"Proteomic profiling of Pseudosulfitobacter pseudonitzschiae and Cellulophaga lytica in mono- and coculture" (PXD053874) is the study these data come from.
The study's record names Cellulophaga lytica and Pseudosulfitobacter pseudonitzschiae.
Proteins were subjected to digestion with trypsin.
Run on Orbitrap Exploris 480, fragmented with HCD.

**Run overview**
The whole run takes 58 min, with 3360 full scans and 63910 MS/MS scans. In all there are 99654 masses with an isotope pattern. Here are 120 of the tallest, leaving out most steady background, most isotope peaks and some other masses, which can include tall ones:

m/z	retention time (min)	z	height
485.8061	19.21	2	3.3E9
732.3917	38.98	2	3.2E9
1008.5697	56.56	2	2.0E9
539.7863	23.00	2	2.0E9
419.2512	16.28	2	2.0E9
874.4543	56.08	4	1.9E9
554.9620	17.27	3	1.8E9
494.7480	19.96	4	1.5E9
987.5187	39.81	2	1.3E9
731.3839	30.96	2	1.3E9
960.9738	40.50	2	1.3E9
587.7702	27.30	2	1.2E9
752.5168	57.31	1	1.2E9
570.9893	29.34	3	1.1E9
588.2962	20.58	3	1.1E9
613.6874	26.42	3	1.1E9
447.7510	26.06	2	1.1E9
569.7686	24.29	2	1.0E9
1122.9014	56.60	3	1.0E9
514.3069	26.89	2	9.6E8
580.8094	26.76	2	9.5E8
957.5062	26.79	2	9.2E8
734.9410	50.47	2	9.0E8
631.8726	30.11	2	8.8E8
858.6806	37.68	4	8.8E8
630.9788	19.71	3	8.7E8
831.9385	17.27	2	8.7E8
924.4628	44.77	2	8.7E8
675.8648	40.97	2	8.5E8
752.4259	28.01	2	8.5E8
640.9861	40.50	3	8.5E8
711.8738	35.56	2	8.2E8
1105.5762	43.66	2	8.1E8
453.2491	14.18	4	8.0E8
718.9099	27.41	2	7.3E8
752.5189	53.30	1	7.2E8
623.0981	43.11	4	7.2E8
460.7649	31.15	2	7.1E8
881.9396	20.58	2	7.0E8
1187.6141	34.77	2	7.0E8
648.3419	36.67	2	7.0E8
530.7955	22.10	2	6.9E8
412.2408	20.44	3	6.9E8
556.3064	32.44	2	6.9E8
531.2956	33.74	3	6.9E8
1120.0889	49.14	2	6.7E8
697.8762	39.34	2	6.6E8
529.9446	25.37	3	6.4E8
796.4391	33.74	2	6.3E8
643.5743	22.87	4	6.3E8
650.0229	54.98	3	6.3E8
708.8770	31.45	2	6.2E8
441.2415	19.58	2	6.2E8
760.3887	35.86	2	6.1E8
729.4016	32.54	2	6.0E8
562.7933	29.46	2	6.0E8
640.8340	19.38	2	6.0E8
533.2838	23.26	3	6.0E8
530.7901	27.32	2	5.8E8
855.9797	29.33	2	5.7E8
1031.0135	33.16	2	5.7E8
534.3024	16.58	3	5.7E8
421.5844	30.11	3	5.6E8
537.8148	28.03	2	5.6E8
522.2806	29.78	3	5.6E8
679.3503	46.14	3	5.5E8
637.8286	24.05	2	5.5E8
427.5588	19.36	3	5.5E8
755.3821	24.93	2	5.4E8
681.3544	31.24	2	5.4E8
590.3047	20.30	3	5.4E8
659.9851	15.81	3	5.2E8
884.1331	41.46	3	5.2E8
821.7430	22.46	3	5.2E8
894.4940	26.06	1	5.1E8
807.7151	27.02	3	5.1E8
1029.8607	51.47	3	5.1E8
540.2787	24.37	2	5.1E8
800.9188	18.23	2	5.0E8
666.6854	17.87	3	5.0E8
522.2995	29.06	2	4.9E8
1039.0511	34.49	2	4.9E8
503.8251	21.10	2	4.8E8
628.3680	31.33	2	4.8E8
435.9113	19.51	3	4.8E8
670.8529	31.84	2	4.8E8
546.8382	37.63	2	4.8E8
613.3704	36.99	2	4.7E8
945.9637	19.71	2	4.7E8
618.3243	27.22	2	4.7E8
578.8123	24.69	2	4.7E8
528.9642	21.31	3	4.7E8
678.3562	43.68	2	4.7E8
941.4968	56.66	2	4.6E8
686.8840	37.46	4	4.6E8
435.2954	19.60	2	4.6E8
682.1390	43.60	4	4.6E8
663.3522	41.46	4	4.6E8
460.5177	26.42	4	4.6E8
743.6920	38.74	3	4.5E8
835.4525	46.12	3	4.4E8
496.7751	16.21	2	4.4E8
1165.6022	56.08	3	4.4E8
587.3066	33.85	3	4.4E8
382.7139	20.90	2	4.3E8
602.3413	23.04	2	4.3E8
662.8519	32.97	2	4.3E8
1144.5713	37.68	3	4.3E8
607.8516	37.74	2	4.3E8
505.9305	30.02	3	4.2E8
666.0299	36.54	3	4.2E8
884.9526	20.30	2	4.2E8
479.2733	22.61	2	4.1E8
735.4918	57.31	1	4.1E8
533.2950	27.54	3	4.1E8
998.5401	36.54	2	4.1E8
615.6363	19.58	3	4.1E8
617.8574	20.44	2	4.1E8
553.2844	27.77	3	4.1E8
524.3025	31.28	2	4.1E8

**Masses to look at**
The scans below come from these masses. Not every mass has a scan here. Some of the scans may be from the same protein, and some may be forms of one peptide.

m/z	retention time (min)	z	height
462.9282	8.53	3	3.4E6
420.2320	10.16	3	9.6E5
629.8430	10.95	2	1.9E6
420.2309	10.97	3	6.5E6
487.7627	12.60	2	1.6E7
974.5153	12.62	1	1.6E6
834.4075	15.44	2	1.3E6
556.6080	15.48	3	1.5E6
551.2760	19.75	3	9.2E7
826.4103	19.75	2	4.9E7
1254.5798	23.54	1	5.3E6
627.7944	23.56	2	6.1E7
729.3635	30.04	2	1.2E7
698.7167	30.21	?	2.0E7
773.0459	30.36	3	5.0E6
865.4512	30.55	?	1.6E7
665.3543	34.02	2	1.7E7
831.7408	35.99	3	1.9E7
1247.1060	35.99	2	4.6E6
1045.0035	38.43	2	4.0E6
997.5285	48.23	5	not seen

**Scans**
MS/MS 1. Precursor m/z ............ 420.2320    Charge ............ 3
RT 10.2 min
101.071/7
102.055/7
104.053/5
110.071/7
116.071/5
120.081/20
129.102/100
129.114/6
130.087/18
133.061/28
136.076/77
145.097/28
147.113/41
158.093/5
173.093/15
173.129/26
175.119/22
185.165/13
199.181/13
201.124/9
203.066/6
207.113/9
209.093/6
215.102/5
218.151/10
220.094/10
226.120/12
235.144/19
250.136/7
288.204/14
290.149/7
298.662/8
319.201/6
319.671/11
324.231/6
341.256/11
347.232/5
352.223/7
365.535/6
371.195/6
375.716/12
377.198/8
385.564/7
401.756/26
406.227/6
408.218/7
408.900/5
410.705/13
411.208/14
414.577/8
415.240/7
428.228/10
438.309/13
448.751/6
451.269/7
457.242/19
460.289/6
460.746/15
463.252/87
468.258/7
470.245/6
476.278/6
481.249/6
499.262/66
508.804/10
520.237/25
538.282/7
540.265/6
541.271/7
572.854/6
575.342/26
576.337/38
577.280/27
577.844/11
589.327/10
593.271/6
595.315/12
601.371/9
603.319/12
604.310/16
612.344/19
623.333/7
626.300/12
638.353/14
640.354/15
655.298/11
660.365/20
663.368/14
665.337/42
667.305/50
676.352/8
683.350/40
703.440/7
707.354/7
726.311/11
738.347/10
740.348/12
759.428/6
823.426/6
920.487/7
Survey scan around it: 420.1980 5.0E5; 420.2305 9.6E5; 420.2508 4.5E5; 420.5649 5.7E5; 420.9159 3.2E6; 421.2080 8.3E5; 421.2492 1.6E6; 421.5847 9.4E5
Fragment ions:
* 147.11 = y1
* 218.15 = y2
* 319.20 = y3
* 406.23 = y4
* 463.25 = y5
* 576.34 = y6
* 663.37 = y7
* 499.26 = b5
* 250.14 = b5++
* 298.66 = b6++
* 683.35 = b7
* 129.10 = y1-H2O
* 130.09 = y1-NH3
* 201.12 = y2-NH3
* 481.25 = b5-H2O
* 290.15 = b6-NH3++
* 665.34 = b7-H2O
* 101.07 = a2
* 428.23 = internal GRVD
* 468.26 = internal RVDP
* 129.11 = imm R
Potential peptides:
1. AGRVDPSLGSTAK 99%
Source protein: TPR domain protein (Celly_0800, F0RCF5)
Likely co-fragmented peptide: KLVPYAENAKK [z=3] - b3 341.26, b4 438.31, y4 460.29, b5 601.37, y6 660.37, y8 920.49

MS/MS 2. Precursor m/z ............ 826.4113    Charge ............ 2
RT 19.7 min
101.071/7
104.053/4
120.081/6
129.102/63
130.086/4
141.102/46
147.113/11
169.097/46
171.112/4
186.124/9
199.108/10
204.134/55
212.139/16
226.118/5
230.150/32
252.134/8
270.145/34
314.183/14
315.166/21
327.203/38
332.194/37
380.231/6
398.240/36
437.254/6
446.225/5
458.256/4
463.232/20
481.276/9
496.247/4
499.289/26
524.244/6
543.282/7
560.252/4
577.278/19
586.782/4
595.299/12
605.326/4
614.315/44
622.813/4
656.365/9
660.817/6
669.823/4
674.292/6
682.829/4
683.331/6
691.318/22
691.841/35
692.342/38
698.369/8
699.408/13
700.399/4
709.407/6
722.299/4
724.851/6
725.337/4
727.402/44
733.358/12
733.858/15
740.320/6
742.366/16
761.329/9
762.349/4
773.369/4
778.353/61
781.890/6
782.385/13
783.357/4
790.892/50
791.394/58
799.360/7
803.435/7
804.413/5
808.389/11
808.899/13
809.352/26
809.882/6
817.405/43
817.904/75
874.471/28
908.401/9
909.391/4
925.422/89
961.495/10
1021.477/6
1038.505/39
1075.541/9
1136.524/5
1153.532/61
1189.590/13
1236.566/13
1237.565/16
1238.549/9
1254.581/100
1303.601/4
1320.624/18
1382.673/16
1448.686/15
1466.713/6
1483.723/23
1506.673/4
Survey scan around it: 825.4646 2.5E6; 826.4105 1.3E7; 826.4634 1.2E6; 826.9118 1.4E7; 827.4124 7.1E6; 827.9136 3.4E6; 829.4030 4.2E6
Fragment ions:
* 147.11 = y1
* 204.13 = y2
* 332.19 = y3
* 463.23 = y4
* 577.28 = y5
* 691.32 = y6
* 778.35 = y7
* 925.42 = y8
* 1038.51 = y9
* 1153.53 = y10
* 1254.58 = y11
* 1382.67 = y12
* 691.84 = y12++
* 1483.72 = y13
* 742.37 = y13++
* 790.89 = y14++
* 169.10 = b2
* 270.15 = b3
* 398.24 = b4
* 499.29 = b5
* 614.32 = b6
* 727.40 = b7
* 874.47 = b8
* 961.50 = b9
* 1075.54 = b10
* 1189.59 = b11
* 595.30 = b11++
* 1320.62 = b12
* 660.82 = b12++
* 1448.69 = b13
* 724.85 = b13++
* 129.10 = y1-H2O
* 130.09 = y1-NH3
* 186.12 = y2-H2O
* 314.18 = y3-H2O
* 315.17 = y3-NH3
* 560.25 = y5-NH3
* 674.29 = y6-NH3
* 761.33 = y7-NH3
* 908.40 = y8-NH3
* 1021.48 = y9-NH3
* 1236.57 = y11-H2O
* 683.33 = y12-NH3++
* 733.36 = y13-H2O++
* 733.86 = y13-NH3++
* 781.89 = y14-H2O++
* 782.39 = y14-NH3++
* 252.13 = b3-H2O
* 380.23 = b4-H2O
* 481.28 = b5-H2O
* 586.78 = b11-NH3++
* 1303.60 = b12-NH3
* 141.10 = a2
* 699.41 = a7
* 817.41 = p-H2O++
* 817.90 = p-NH3++
* 171.11 = internal PT-CO
* 199.11 = internal PT
* 212.14 = internal TK-H2O
* 230.15 = internal TK
* 327.20 = internal PTK
* 446.23 = internal TKTD
* 543.28 = internal PTKTD
* 656.37 = internal PTKTDI
* 101.07 = imm Q
* 104.05 = imm M
* 120.08 = imm F
* 692.34 = y12++ isotope
* 791.39 = y14++ isotope
* 1237.57 = y11-H2O isotope
Potential peptides:
1. APTKTDIFSNNMQGK 99%
Source protein: TPR domain protein (Celly_0800, F0RCF5)

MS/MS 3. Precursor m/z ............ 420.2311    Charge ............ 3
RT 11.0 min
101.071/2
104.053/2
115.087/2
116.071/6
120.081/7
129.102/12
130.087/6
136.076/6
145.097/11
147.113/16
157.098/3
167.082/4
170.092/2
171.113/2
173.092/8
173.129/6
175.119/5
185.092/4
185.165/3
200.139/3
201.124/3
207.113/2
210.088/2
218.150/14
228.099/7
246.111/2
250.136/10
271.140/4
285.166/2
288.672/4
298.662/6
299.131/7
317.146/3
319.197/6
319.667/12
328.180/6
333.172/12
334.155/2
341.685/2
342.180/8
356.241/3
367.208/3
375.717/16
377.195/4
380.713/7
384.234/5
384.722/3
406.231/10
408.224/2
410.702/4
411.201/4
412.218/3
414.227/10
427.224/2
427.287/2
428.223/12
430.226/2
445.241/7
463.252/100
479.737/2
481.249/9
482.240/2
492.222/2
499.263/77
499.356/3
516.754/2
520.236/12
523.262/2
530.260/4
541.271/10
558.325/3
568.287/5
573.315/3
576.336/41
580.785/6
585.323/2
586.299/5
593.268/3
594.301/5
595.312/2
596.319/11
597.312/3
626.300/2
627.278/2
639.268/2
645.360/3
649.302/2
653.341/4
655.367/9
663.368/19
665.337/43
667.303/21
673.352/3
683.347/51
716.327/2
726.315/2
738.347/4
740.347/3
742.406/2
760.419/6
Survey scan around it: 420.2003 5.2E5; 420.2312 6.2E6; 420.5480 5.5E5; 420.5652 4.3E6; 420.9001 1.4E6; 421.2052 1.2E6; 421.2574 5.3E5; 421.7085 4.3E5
Same precursor as scan 1. The peaks in common include that scan's b7, y1, y2, y3, y4, y5, y6 and y7.
Fragment ions:
* 147.11 = y1
* 218.15 = y2
* 319.20 = y3
* 406.23 = y4
* 463.25 = y5
* 576.34 = y6
* 288.67 = y6++
* 663.37 = y7
* 760.42 = y8
* 380.71 = y8++
* 285.17 = b3
* 384.23 = b4
* 499.26 = b5
* 250.14 = b5++
* 596.32 = b6
* 298.66 = b6++
* 683.35 = b7
* 342.18 = b7++
* 427.22 = b9++
* 129.10 = y1-H2O
* 130.09 = y1-NH3
* 200.14 = y2-H2O
* 201.12 = y2-NH3
* 445.24 = y5-H2O
* 558.33 = y6-H2O
* 645.36 = y7-H2O
* 742.41 = y8-H2O
* 585.32 = y12-H2O++
* 367.21 = b4-NH3
* 481.25 = b5-H2O
* 482.24 = b5-NH3
* 665.34 = b7-H2O
* 333.17 = b7-H2O++
* 101.07 = a2
* 356.24 = a4
* 414.23 = p-H2O+++
* 145.10 = internal TA-CO
* 157.10 = internal PS-CO
* 167.08 = internal PS-H2O
* 171.11 = internal LG
* 173.09 = internal TA
* 185.09 = internal PS
* 228.10 = internal GST-H2O
* 246.11 = internal GST
* 317.15 = internal GSTA
* 428.22 = internal GRVD
Potential peptides:
1. AGRVDPSLGSTAK 99%
Source protein: TPR domain protein (Celly_0800, F0RCF5)

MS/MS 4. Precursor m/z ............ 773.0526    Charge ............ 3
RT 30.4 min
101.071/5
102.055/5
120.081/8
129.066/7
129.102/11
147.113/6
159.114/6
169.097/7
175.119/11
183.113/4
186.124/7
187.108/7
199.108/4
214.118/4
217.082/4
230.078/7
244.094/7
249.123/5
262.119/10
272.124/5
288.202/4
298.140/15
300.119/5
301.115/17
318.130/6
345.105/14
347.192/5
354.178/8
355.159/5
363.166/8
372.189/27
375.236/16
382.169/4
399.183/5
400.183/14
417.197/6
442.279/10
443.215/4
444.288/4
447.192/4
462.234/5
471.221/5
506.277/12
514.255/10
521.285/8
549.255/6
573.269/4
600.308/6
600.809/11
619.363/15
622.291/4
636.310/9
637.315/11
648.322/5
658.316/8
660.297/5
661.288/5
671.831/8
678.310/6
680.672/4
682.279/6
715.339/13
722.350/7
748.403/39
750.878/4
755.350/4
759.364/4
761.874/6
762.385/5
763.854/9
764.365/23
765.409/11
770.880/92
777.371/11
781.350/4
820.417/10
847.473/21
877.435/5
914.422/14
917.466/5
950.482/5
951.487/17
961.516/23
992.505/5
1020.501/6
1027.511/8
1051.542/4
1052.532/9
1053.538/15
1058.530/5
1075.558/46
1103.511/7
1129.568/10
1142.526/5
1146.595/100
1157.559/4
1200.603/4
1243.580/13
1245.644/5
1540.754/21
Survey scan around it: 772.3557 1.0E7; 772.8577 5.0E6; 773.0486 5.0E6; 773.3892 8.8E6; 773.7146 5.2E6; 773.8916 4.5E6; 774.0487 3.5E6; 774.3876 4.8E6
Fragment ions: none
Potential peptides: no reliable match

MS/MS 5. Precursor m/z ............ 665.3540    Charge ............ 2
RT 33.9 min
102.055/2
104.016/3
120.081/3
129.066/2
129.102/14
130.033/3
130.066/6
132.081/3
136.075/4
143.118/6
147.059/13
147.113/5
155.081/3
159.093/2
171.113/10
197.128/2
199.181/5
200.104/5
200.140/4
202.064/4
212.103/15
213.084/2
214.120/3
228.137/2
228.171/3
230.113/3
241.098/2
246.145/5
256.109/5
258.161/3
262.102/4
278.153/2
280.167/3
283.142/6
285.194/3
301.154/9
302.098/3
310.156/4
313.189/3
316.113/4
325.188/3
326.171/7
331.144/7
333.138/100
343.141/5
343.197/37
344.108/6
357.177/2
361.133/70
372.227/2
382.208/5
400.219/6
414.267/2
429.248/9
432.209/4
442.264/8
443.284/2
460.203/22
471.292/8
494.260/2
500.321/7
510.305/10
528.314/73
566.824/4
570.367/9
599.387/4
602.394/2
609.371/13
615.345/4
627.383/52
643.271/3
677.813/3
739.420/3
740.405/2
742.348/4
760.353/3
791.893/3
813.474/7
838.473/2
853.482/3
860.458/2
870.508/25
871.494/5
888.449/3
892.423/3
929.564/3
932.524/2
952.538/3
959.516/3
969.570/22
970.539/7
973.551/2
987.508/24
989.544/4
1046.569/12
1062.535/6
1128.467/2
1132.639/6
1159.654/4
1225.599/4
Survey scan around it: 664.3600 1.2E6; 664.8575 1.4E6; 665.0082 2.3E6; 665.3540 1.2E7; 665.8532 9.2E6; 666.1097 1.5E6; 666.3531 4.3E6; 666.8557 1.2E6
Fragment ions:
* 246.15 = y2
* 343.20 = y3
* 442.26 = y4
* 570.37 = y5
* 813.47 = y8
* 870.51 = y9
* 969.57 = y10
* 361.13 = b2
* 460.20 = b3
* 760.35 = b7
* 888.45 = b8
* 987.51 = b9
* 494.26 = b9++
* 228.14 = y2-H2O
* 325.19 = y3-H2O
* 326.17 = y3-NH3
* 739.42 = y7-NH3
* 853.48 = y9-NH3
* 952.54 = y10-NH3
* 643.27 = b6-H2O
* 742.35 = b7-H2O
* 147.06 = a1
* 333.14 = a2
* 432.21 = a3
* 959.52 = a9
* 197.13 = internal VP
* 212.10 = internal PN
* 214.12 = internal VGG
* 228.17 = internal VK
* 301.15 = internal VGGS
* 372.23 = internal GSVK
* 159.09 = imm W
Potential peptides:
1. C[+71.0371]WVGGSVKVPNL 90%
Source protein: TPR domain protein (Celly_0800, F0RCF5)

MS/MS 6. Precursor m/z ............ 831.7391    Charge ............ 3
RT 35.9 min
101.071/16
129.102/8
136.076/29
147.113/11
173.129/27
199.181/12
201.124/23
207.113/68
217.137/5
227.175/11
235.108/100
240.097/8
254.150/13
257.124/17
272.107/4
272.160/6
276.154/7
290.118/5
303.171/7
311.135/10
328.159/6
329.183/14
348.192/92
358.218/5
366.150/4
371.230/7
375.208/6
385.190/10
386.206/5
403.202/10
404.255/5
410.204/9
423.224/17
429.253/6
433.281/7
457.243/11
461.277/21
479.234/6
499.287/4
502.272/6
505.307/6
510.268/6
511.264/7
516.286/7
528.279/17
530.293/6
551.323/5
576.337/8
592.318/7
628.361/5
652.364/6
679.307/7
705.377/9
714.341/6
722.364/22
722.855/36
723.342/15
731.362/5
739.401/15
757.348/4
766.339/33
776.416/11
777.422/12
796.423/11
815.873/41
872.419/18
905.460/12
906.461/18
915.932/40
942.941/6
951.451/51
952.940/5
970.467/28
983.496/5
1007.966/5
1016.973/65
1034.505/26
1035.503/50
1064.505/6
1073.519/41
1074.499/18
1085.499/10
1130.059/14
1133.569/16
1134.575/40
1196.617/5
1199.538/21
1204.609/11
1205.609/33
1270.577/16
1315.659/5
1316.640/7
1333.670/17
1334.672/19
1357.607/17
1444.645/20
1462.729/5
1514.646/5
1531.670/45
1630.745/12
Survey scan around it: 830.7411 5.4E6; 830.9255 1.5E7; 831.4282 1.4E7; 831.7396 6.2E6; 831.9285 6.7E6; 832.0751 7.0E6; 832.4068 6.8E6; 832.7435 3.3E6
Fragment ions:
* 147.11 = y1
* 276.15 = y2
* 423.22 = y3
* 551.32 = y4
* 652.36 = y5
* 739.40 = y6
* 796.42 = y7
* 970.47 = y8
* 1085.50 = y9
* 1199.54 = y10
* 1270.58 = y11
* 1357.61 = y12
* 679.31 = y12++
* 1444.65 = y13
* 1531.67 = y14
* 766.34 = y14++
* 1630.75 = y15
* 815.87 = y15++
* 872.42 = y16++
* 915.93 = y17++
* 951.45 = y18++
* 1016.97 = y19++
* 1073.52 = y20++
* 1130.06 = y21++
* 235.11 = b2
* 348.19 = b3
* 461.28 = b4
* 592.32 = b5
* 129.10 = y1-H2O
* 1514.65 = y14-NH3
* 942.94 = y18-NH3++
* 1007.97 = y19-H2O++
* 1064.51 = y20-H2O++
* 207.11 = a2
* 433.28 = a4
* 199.18 = internal LL-CO
* 227.18 = internal LL
* 254.15 = internal ASL-H2O
* 272.11 = internal MAS-H2O
* 272.16 = internal ASL
* 290.12 = internal MAS
* 358.22 = internal LLM
* 371.23 = internal ASLV
* 403.20 = internal LMAS
* 429.25 = internal LLMA
* 136.08 = imm Y
Potential peptides:
1. AYLLMASLVSSSANDC[+71.0371]GSTKFEK 90%
Source protein: TPR domain protein (Celly_0800, F0RCF5)
Likely co-fragmented peptide: SIQQAVEEAEATSGLK [z=2] - b2 201.12, b3 329.18, b4 457.24, b5 528.28, y6 576.34, y7 705.38, y8 776.42, y9 905.46, y10 1034.51, y11 1133.57, y12 1204.61

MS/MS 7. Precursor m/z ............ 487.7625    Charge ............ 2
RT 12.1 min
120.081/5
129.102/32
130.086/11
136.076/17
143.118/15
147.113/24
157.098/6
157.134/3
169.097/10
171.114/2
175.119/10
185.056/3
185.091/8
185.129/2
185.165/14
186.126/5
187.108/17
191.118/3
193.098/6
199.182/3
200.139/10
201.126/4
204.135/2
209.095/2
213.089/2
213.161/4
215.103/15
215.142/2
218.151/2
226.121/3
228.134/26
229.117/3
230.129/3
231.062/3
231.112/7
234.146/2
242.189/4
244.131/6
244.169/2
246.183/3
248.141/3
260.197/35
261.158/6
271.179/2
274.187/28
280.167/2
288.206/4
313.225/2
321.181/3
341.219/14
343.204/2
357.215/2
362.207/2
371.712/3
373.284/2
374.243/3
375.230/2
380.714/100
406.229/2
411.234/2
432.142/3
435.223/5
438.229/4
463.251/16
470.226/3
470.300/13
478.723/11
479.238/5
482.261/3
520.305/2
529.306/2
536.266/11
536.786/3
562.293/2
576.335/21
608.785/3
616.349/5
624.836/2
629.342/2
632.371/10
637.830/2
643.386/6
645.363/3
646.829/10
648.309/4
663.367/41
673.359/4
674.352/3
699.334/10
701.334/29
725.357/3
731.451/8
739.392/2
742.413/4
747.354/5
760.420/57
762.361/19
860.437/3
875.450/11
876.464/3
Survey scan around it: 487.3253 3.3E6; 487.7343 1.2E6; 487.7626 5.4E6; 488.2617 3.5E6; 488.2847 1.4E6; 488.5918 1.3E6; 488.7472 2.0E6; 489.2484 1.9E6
Relative to scan 3, this peptide measures about 284.16 Da lighter. Shared peaks include scan 3's y1, y2, y4, y5, y6, y7, y8 and y8++. Moved by the same mass: scan 3's b5 to 215.10 (b2 here).
Fragment ions:
* 147.11 = y1
* 218.15 = y2
* 406.23 = y4
* 463.25 = y5
* 576.34 = y6
* 663.37 = y7
* 760.42 = y8
* 380.71 = y8++
* 875.45 = y9
* 438.23 = y9++
* 215.10 = b2
* 129.10 = y1-H2O
* 130.09 = y1-NH3
* 200.14 = y2-H2O
* 201.13 = y2-NH3
* 645.36 = y7-H2O
* 742.41 = y8-H2O
* 371.71 = y8-H2O++
* 187.11 = a2
Potential peptides:
1. VDPSLGSTAK 99%
Source protein: TPR domain protein (Celly_0800, F0RCF5)

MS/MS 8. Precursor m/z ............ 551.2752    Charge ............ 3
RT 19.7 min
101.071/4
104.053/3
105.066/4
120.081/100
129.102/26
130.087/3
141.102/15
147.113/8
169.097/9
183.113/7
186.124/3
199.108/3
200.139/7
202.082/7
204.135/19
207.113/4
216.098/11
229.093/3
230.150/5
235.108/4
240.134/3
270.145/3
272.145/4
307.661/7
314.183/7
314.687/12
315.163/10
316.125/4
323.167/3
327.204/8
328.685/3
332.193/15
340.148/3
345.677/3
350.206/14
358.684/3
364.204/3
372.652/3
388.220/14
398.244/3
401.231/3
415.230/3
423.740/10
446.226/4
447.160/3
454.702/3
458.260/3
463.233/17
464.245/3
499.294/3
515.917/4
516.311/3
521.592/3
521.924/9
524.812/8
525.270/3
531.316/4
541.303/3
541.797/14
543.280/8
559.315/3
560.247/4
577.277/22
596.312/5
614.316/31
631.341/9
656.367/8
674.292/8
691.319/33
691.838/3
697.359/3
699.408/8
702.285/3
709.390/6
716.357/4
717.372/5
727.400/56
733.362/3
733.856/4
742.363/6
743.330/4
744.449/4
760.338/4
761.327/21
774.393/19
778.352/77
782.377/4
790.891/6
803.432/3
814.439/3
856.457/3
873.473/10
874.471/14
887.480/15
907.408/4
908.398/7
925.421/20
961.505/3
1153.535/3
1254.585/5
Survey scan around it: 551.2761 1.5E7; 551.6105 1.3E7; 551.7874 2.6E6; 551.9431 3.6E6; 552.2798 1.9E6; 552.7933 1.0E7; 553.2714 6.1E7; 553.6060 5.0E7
Same neutral mass as scan 2, at another charge and at about the same time. Shared peaks include that scan's y6, y7, y8, y10, y11, y12++, y13++ and y14++.
Fragment ions:
* 147.11 = y1
* 204.14 = y2
* 332.19 = y3
* 463.23 = y4
* 577.28 = y5
* 691.32 = y6
* 778.35 = y7
* 925.42 = y8
* 1153.54 = y10
* 1254.59 = y11
* 691.84 = y12++
* 742.36 = y13++
* 790.89 = y14++
* 169.10 = b2
* 270.15 = b3
* 398.24 = b4
* 614.32 = b6
* 307.66 = b6++
* 727.40 = b7
* 364.20 = b7++
* 874.47 = b8
* 961.51 = b9
* 129.10 = y1-H2O
* 130.09 = y1-NH3
* 186.12 = y2-H2O
* 314.18 = y3-H2O
* 315.16 = y3-NH3
* 560.25 = y5-NH3
* 674.29 = y6-NH3
* 760.34 = y7-H2O
* 761.33 = y7-NH3
* 907.41 = y8-H2O
* 908.40 = y8-NH3
* 454.70 = y8-NH3++
* 733.36 = y13-H2O++
* 733.86 = y13-NH3++
* 782.38 = y14-NH3++
* 709.39 = b7-H2O
* 856.46 = b8-H2O
* 141.10 = a2
* 699.41 = a7
* 199.11 = internal PT
* 202.08 = internal SN
* 207.11 = internal FS-CO
* 229.09 = internal NN
* 230.15 = internal TK
* 235.11 = internal FS
* 316.13 = internal SNN
* 327.20 = internal PTK
* 446.23 = internal TKTD
* 458.26 = internal KTDI
* 543.28 = internal PTKTD
* 656.37 = internal PTKTDI
* 101.07 = imm Q
* 104.05 = imm M
* 120.08 = imm F
Potential peptides:
1. APTKTDIFSNNMQGK 99%
Source protein: TPR domain protein (Celly_0800, F0RCF5)

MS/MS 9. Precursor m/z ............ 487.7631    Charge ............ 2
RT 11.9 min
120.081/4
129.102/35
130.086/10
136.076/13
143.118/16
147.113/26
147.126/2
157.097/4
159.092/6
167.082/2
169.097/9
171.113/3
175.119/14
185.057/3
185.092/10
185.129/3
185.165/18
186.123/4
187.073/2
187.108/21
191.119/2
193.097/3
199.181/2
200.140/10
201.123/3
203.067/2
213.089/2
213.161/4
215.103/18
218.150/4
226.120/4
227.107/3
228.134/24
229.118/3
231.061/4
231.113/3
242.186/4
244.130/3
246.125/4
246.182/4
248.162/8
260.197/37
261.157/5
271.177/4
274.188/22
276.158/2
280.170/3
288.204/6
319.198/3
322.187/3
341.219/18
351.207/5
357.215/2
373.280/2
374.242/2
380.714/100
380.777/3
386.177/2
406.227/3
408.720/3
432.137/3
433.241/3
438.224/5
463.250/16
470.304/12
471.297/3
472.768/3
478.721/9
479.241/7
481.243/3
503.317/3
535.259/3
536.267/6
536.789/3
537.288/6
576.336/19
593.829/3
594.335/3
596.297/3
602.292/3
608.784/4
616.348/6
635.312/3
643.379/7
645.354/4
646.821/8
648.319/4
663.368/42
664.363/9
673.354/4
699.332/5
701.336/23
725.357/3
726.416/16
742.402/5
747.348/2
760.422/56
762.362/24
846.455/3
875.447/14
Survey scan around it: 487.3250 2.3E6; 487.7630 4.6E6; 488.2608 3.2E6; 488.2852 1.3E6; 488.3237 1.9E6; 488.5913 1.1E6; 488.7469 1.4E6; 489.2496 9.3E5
The same precursor as scan 7 and at about the same time. Shared peaks include that scan's y4, y5, y6, y7, y8, y8++, y9 and y9++.
Fragment ions:
* 147.11 = y1
* 218.15 = y2
* 319.20 = y3
* 406.23 = y4
* 463.25 = y5
* 576.34 = y6
* 663.37 = y7
* 760.42 = y8
* 380.71 = y8++
* 875.45 = y9
* 438.22 = y9++
* 215.10 = b2
* 129.10 = y1-H2O
* 130.09 = y1-NH3
* 200.14 = y2-H2O
* 201.12 = y2-NH3
* 645.35 = y7-H2O
* 187.11 = a2
Potential peptides:
1. VDPSLGSTAK 99%
Source protein: TPR domain protein (Celly_0800, F0RCF5)

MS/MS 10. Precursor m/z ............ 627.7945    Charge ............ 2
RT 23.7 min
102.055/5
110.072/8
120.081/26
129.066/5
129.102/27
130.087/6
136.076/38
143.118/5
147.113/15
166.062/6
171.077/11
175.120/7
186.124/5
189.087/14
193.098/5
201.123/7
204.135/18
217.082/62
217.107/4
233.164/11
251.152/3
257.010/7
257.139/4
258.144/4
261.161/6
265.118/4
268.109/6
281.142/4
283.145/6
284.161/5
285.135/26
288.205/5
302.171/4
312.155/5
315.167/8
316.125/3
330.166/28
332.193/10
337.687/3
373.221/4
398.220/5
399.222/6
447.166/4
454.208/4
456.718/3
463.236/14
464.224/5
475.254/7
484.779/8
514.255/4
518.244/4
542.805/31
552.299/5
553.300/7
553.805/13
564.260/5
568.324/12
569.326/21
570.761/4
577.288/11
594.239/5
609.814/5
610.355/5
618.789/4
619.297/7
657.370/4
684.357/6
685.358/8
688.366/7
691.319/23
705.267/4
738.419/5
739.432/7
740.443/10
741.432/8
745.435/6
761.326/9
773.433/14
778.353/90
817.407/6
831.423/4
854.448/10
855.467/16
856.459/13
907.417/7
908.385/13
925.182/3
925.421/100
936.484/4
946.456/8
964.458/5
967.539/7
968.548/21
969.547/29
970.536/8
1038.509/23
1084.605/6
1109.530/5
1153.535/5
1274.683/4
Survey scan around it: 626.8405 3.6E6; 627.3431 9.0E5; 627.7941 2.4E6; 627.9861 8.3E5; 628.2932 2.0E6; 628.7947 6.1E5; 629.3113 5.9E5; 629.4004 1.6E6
Compared with scan 8, this peptide measures about 397.23 Da lighter. The peaks in common include scan 8's y1, y2, y3, y4, y6, y7, y8 and y10. Moved by the same mass: that scan's b6 to 217.08 (b2 here), b7 to 330.17 (b3 here).
Fragment ions:
* 147.11 = y1
* 204.14 = y2
* 332.19 = y3
* 463.24 = y4
* 691.32 = y6
* 778.35 = y7
* 925.42 = y8
* 1038.51 = y9
* 1153.54 = y10
* 217.08 = b2
* 330.17 = b3
* 129.10 = y1-H2O
* 130.09 = y1-NH3
* 186.12 = y2-H2O
* 315.17 = y3-NH3
* 761.33 = y7-NH3
* 907.42 = y8-H2O
* 454.21 = y8-H2O++
* 312.16 = b3-H2O
* 189.09 = a2
* 302.17 = a3
* 618.79 = p-H2O++
* 233.16 = internal IF-CO
* 261.16 = internal IF
* 316.13 = internal SNN
* 447.17 = internal SNNM
* 120.08 = imm F
Potential peptides:
1. TDIFSNNMQGK 99%
Source protein: TPR domain protein (Celly_0800, F0RCF5)

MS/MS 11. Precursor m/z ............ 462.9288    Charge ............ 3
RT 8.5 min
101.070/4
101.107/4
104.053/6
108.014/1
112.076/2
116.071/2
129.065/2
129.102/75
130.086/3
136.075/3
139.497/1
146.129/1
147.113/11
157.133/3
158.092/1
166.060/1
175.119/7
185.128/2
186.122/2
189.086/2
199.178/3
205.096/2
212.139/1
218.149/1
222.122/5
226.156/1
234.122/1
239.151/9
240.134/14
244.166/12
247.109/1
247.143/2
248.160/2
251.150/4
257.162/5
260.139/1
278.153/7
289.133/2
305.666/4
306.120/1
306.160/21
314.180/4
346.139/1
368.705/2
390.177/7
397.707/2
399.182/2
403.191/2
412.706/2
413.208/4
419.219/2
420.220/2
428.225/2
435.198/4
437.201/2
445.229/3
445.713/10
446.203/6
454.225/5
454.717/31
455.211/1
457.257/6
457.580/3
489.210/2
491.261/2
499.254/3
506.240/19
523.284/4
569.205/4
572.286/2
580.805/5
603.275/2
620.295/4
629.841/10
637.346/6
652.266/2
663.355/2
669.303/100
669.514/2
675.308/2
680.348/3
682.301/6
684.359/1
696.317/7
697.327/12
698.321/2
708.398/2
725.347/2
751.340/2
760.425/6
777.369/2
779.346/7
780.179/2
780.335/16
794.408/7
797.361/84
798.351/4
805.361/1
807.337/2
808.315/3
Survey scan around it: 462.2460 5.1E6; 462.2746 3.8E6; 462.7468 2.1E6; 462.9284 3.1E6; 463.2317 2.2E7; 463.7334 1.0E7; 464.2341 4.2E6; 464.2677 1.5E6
Fragment ions:
* 147.11 = y1
* 218.15 = y2
* 663.36 = y7
* 760.43 = y8
* 629.84 = y13++
* 257.16 = b3
* 314.18 = b6++
* 129.10 = y1-H2O
* 130.09 = y1-NH3
* 239.15 = b3-H2O
* 240.13 = b3-NH3
* 248.16 = b5-NH3++
* 305.67 = b6-NH3++
* 794.41 = b8-NH3
* 397.71 = b8-NH3++
* 101.11 = a1
* 457.26 = p-NH3+++
Potential peptides:
1. KAGRVDPSLGSTAK 45%
Source protein: TPR domain protein (Celly_0800, F0RCF5), if the peptide is right
Likely co-fragmented peptide: KQYAEMR [z=2] - y1 175.12, y2 306.16, b4 491.26, y4 506.24, y5 669.30, b6 751.34, y6 797.36

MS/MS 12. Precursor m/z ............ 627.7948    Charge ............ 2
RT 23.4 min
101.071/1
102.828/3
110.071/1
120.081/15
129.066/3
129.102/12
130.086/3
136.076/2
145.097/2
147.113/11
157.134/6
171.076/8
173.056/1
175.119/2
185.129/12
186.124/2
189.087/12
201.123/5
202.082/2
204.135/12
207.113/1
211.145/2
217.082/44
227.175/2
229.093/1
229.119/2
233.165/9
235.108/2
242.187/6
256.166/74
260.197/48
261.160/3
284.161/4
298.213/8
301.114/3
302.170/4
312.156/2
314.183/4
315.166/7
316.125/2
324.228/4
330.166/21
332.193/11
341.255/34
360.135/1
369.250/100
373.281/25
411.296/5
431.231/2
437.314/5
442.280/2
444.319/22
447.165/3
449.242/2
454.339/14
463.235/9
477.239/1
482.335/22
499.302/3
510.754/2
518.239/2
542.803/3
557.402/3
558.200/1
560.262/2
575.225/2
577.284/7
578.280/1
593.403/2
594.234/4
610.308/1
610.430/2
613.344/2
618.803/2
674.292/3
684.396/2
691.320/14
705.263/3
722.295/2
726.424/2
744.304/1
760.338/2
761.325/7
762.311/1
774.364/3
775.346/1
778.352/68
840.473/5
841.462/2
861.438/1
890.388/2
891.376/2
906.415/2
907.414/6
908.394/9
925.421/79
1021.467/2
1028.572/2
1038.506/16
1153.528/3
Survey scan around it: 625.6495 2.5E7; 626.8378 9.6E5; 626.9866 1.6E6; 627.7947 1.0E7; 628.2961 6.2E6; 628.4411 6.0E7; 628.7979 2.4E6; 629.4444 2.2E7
The same precursor as scan 10 and at about the same time. Recurring here: that scan's y2, y3, y4, y6, y7, y8, y9 and y10.
Fragment ions:
* 147.11 = y1
* 204.14 = y2
* 332.19 = y3
* 463.24 = y4
* 691.32 = y6
* 778.35 = y7
* 925.42 = y8
* 1038.51 = y9
* 1153.53 = y10
* 217.08 = b2
* 330.17 = b3
* 477.24 = b4
* 129.10 = y1-H2O
* 130.09 = y1-NH3
* 186.12 = y2-H2O
* 314.18 = y3-H2O
* 315.17 = y3-NH3
* 674.29 = y6-NH3
* 760.34 = y7-H2O
* 761.33 = y7-NH3
* 907.41 = y8-H2O
* 908.39 = y8-NH3
* 510.75 = y9-H2O++
* 312.16 = b3-H2O
* 189.09 = a2
* 302.17 = a3
* 449.24 = a4
* 201.12 = internal DI-CO
* 202.08 = internal SN
* 207.11 = internal FS-CO
* 229.09 = internal NN
* 229.12 = internal DI
* 233.17 = internal IF-CO
* 235.11 = internal FS
* 261.16 = internal IF
* 316.13 = internal SNN
* 360.14 = internal NNM
* 447.17 = internal SNNM
* 101.07 = imm Q
* 120.08 = imm F
Potential peptides:
1. TDIFSNNMQGK 99%
Source protein: TPR domain protein (Celly_0800, F0RCF5)

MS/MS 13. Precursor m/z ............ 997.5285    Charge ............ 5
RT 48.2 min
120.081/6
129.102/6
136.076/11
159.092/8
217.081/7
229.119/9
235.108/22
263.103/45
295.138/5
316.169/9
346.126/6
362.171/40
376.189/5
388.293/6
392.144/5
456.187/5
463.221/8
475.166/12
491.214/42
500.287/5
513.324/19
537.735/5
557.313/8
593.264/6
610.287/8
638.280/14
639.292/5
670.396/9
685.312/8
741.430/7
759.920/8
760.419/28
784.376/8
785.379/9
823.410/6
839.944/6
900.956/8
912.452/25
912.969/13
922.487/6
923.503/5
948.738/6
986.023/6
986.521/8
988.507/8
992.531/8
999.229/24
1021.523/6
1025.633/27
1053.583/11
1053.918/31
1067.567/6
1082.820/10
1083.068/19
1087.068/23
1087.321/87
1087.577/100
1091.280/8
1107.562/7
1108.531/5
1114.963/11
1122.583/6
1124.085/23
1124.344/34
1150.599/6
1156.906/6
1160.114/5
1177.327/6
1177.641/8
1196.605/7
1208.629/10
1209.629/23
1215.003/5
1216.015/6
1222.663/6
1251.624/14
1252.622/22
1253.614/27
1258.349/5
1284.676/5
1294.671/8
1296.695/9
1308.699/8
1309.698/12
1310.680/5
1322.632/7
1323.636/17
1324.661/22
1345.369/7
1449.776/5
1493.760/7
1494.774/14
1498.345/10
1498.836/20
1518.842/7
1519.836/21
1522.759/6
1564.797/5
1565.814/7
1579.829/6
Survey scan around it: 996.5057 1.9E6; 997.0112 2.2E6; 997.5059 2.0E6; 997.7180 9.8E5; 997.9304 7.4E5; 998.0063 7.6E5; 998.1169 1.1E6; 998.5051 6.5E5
Fragment ions: none
Potential peptides: unassigned

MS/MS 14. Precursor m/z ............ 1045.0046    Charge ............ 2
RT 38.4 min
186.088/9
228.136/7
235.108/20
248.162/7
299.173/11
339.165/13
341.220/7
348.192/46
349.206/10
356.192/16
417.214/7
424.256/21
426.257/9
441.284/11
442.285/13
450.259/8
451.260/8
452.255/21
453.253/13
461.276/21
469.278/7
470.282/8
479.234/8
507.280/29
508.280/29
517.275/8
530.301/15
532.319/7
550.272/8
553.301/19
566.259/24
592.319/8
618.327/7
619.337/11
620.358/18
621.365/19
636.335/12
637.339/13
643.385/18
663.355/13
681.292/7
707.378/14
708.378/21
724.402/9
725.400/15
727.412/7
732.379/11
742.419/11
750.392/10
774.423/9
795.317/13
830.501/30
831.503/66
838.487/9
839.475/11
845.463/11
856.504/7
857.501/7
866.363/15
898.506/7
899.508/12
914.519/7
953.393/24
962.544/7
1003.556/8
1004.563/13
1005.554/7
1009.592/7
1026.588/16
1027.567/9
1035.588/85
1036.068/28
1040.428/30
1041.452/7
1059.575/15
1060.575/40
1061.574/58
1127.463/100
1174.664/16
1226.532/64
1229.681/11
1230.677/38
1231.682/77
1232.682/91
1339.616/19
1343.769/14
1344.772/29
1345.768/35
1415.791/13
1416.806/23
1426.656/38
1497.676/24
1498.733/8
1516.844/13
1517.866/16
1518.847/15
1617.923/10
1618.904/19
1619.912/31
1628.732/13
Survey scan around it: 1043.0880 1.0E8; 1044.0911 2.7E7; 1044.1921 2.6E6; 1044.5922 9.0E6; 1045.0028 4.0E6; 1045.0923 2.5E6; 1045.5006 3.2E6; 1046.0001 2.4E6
Against scan 6, this peptide measures about 404.20 Da lighter. Recurring here: that scan's b2, b3, b4 and b5. Moved by the same mass: that scan's y5 to 248.16 (y2 here), y8 to 566.26 (y5 here), y9 to 681.29 (y6 here), y11 to 866.36 (y8 here), y12 to 953.39 (y9 here).
Fragment ions:
* 248.16 = y2
* 566.26 = y5
* 681.29 = y6
* 795.32 = y7
* 866.36 = y8
* 953.39 = y9
* 1040.43 = y10
* 1127.46 = y11
* 1226.53 = y12
* 1339.62 = y13
* 1426.66 = y14
* 1497.68 = y15
* 1628.73 = y16
* 235.11 = b2
* 348.19 = b3
* 461.28 = b4
* 592.32 = b5
* 663.36 = b6
* 750.39 = b7
* 962.54 = b9
* 732.38 = b7-H2O
* 845.46 = b8-H2O
Potential peptides:
1. AYLLMASLVSSSANDC[+71.0371]GSTK 90%
Source protein: TPR domain protein (Celly_0800, F0RCF5)

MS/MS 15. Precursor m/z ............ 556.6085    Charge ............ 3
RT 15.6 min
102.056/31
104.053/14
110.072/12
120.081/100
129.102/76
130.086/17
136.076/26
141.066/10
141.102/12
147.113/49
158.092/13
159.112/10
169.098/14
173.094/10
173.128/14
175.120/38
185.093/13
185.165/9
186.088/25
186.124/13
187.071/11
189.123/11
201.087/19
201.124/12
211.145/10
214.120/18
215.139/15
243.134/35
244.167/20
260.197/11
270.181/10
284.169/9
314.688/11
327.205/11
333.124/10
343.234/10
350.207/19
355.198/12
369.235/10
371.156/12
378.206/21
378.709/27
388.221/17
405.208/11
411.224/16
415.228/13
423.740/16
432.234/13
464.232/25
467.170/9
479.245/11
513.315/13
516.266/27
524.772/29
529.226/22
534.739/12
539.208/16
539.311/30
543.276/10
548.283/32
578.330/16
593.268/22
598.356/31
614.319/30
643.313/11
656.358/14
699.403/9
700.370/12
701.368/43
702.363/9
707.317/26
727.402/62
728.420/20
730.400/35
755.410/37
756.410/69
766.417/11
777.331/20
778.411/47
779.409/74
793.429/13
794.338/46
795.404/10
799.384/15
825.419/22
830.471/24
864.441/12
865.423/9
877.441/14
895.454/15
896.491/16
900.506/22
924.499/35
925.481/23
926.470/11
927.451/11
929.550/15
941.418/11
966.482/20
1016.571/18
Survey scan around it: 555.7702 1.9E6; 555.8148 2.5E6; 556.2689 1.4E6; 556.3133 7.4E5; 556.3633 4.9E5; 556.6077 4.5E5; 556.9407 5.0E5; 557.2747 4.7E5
Against scan 2, the neutral mass is about 16.00 Da heavier. The peaks in common include that scan's b2, b6, b7 and y1. Moved by the same mass: scan 2's y5 to 593.27, y6 to 707.32, y7 to 794.34, y8 to 941.42.
Fragment ions:
* 147.11 = y1
* 593.27 = y5
* 707.32 = y6
* 794.34 = y7
* 941.42 = y8
* 169.10 = b2
* 614.32 = b6
* 727.40 = b7
* 129.10 = y1-H2O
* 130.09 = y1-NH3
* 186.12 = y2-H2O
* 415.23 = y4-CH4SO
* 777.33 = y7-NH3
* 355.20 = b7-H2O++
* 141.10 = a2
* 699.40 = a7
* 327.21 = internal PTK
* 333.12 = internal M[Oxidation]QG
* 543.28 = internal PTKTD
* 104.05 = imm M
* 120.08 = imm F
Potential peptides:
1. APTKTDIFSNNM[Oxidation]QGK 99%
Source protein: TPR domain protein (Celly_0800, F0RCF5)

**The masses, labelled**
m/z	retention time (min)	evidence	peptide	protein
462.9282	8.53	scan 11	KAGRVDPSLGSTAK (only a guess)	TPR domain protein (F0RCF5), if the peptide is right
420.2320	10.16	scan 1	AGRVDPSLGSTAK	TPR domain protein (F0RCF5)
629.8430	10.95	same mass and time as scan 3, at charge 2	AGRVDPSLGSTAK	TPR domain protein (F0RCF5)
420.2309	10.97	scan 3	AGRVDPSLGSTAK	TPR domain protein (F0RCF5)
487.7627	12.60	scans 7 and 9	VDPSLGSTAK	TPR domain protein (F0RCF5)
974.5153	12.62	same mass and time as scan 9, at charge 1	VDPSLGSTAK	TPR domain protein (F0RCF5)
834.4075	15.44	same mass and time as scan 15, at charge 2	APTKTDIFSNNM[Oxidation]QGK	TPR domain protein (F0RCF5)
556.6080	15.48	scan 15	APTKTDIFSNNM[Oxidation]QGK	TPR domain protein (F0RCF5)
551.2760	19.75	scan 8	APTKTDIFSNNMQGK	TPR domain protein (F0RCF5)
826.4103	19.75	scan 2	APTKTDIFSNNMQGK	TPR domain protein (F0RCF5)
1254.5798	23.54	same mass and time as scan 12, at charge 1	TDIFSNNMQGK	TPR domain protein (F0RCF5)
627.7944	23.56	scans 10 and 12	TDIFSNNMQGK	TPR domain protein (F0RCF5)
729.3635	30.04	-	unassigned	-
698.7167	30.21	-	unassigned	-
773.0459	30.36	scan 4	unassigned	-
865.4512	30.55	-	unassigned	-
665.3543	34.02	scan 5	C[+71.0371]WVGGSVKVPNL	TPR domain protein (F0RCF5)
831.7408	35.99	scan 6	AYLLMASLVSSSANDC[+71.0371]GSTKFEK	TPR domain protein (F0RCF5)
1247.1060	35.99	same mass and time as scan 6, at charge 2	AYLLMASLVSSSANDC[+71.0371]GSTKFEK	TPR domain protein (F0RCF5)
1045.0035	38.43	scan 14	AYLLMASLVSSSANDC[+71.0371]GSTK	TPR domain protein (F0RCF5)
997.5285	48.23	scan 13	unassigned	-

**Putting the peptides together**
- Scans 1, 2, 3, 5, 6, 7, 8, 9, 10, 12, 14 and 15: 7 peptides of TPR domain protein (Celly_0800, F0RCF5). These scans cover residues 373-395, 409-421, 431-445 and 451-462 of its 462 residues. Scan 11 may belong here too.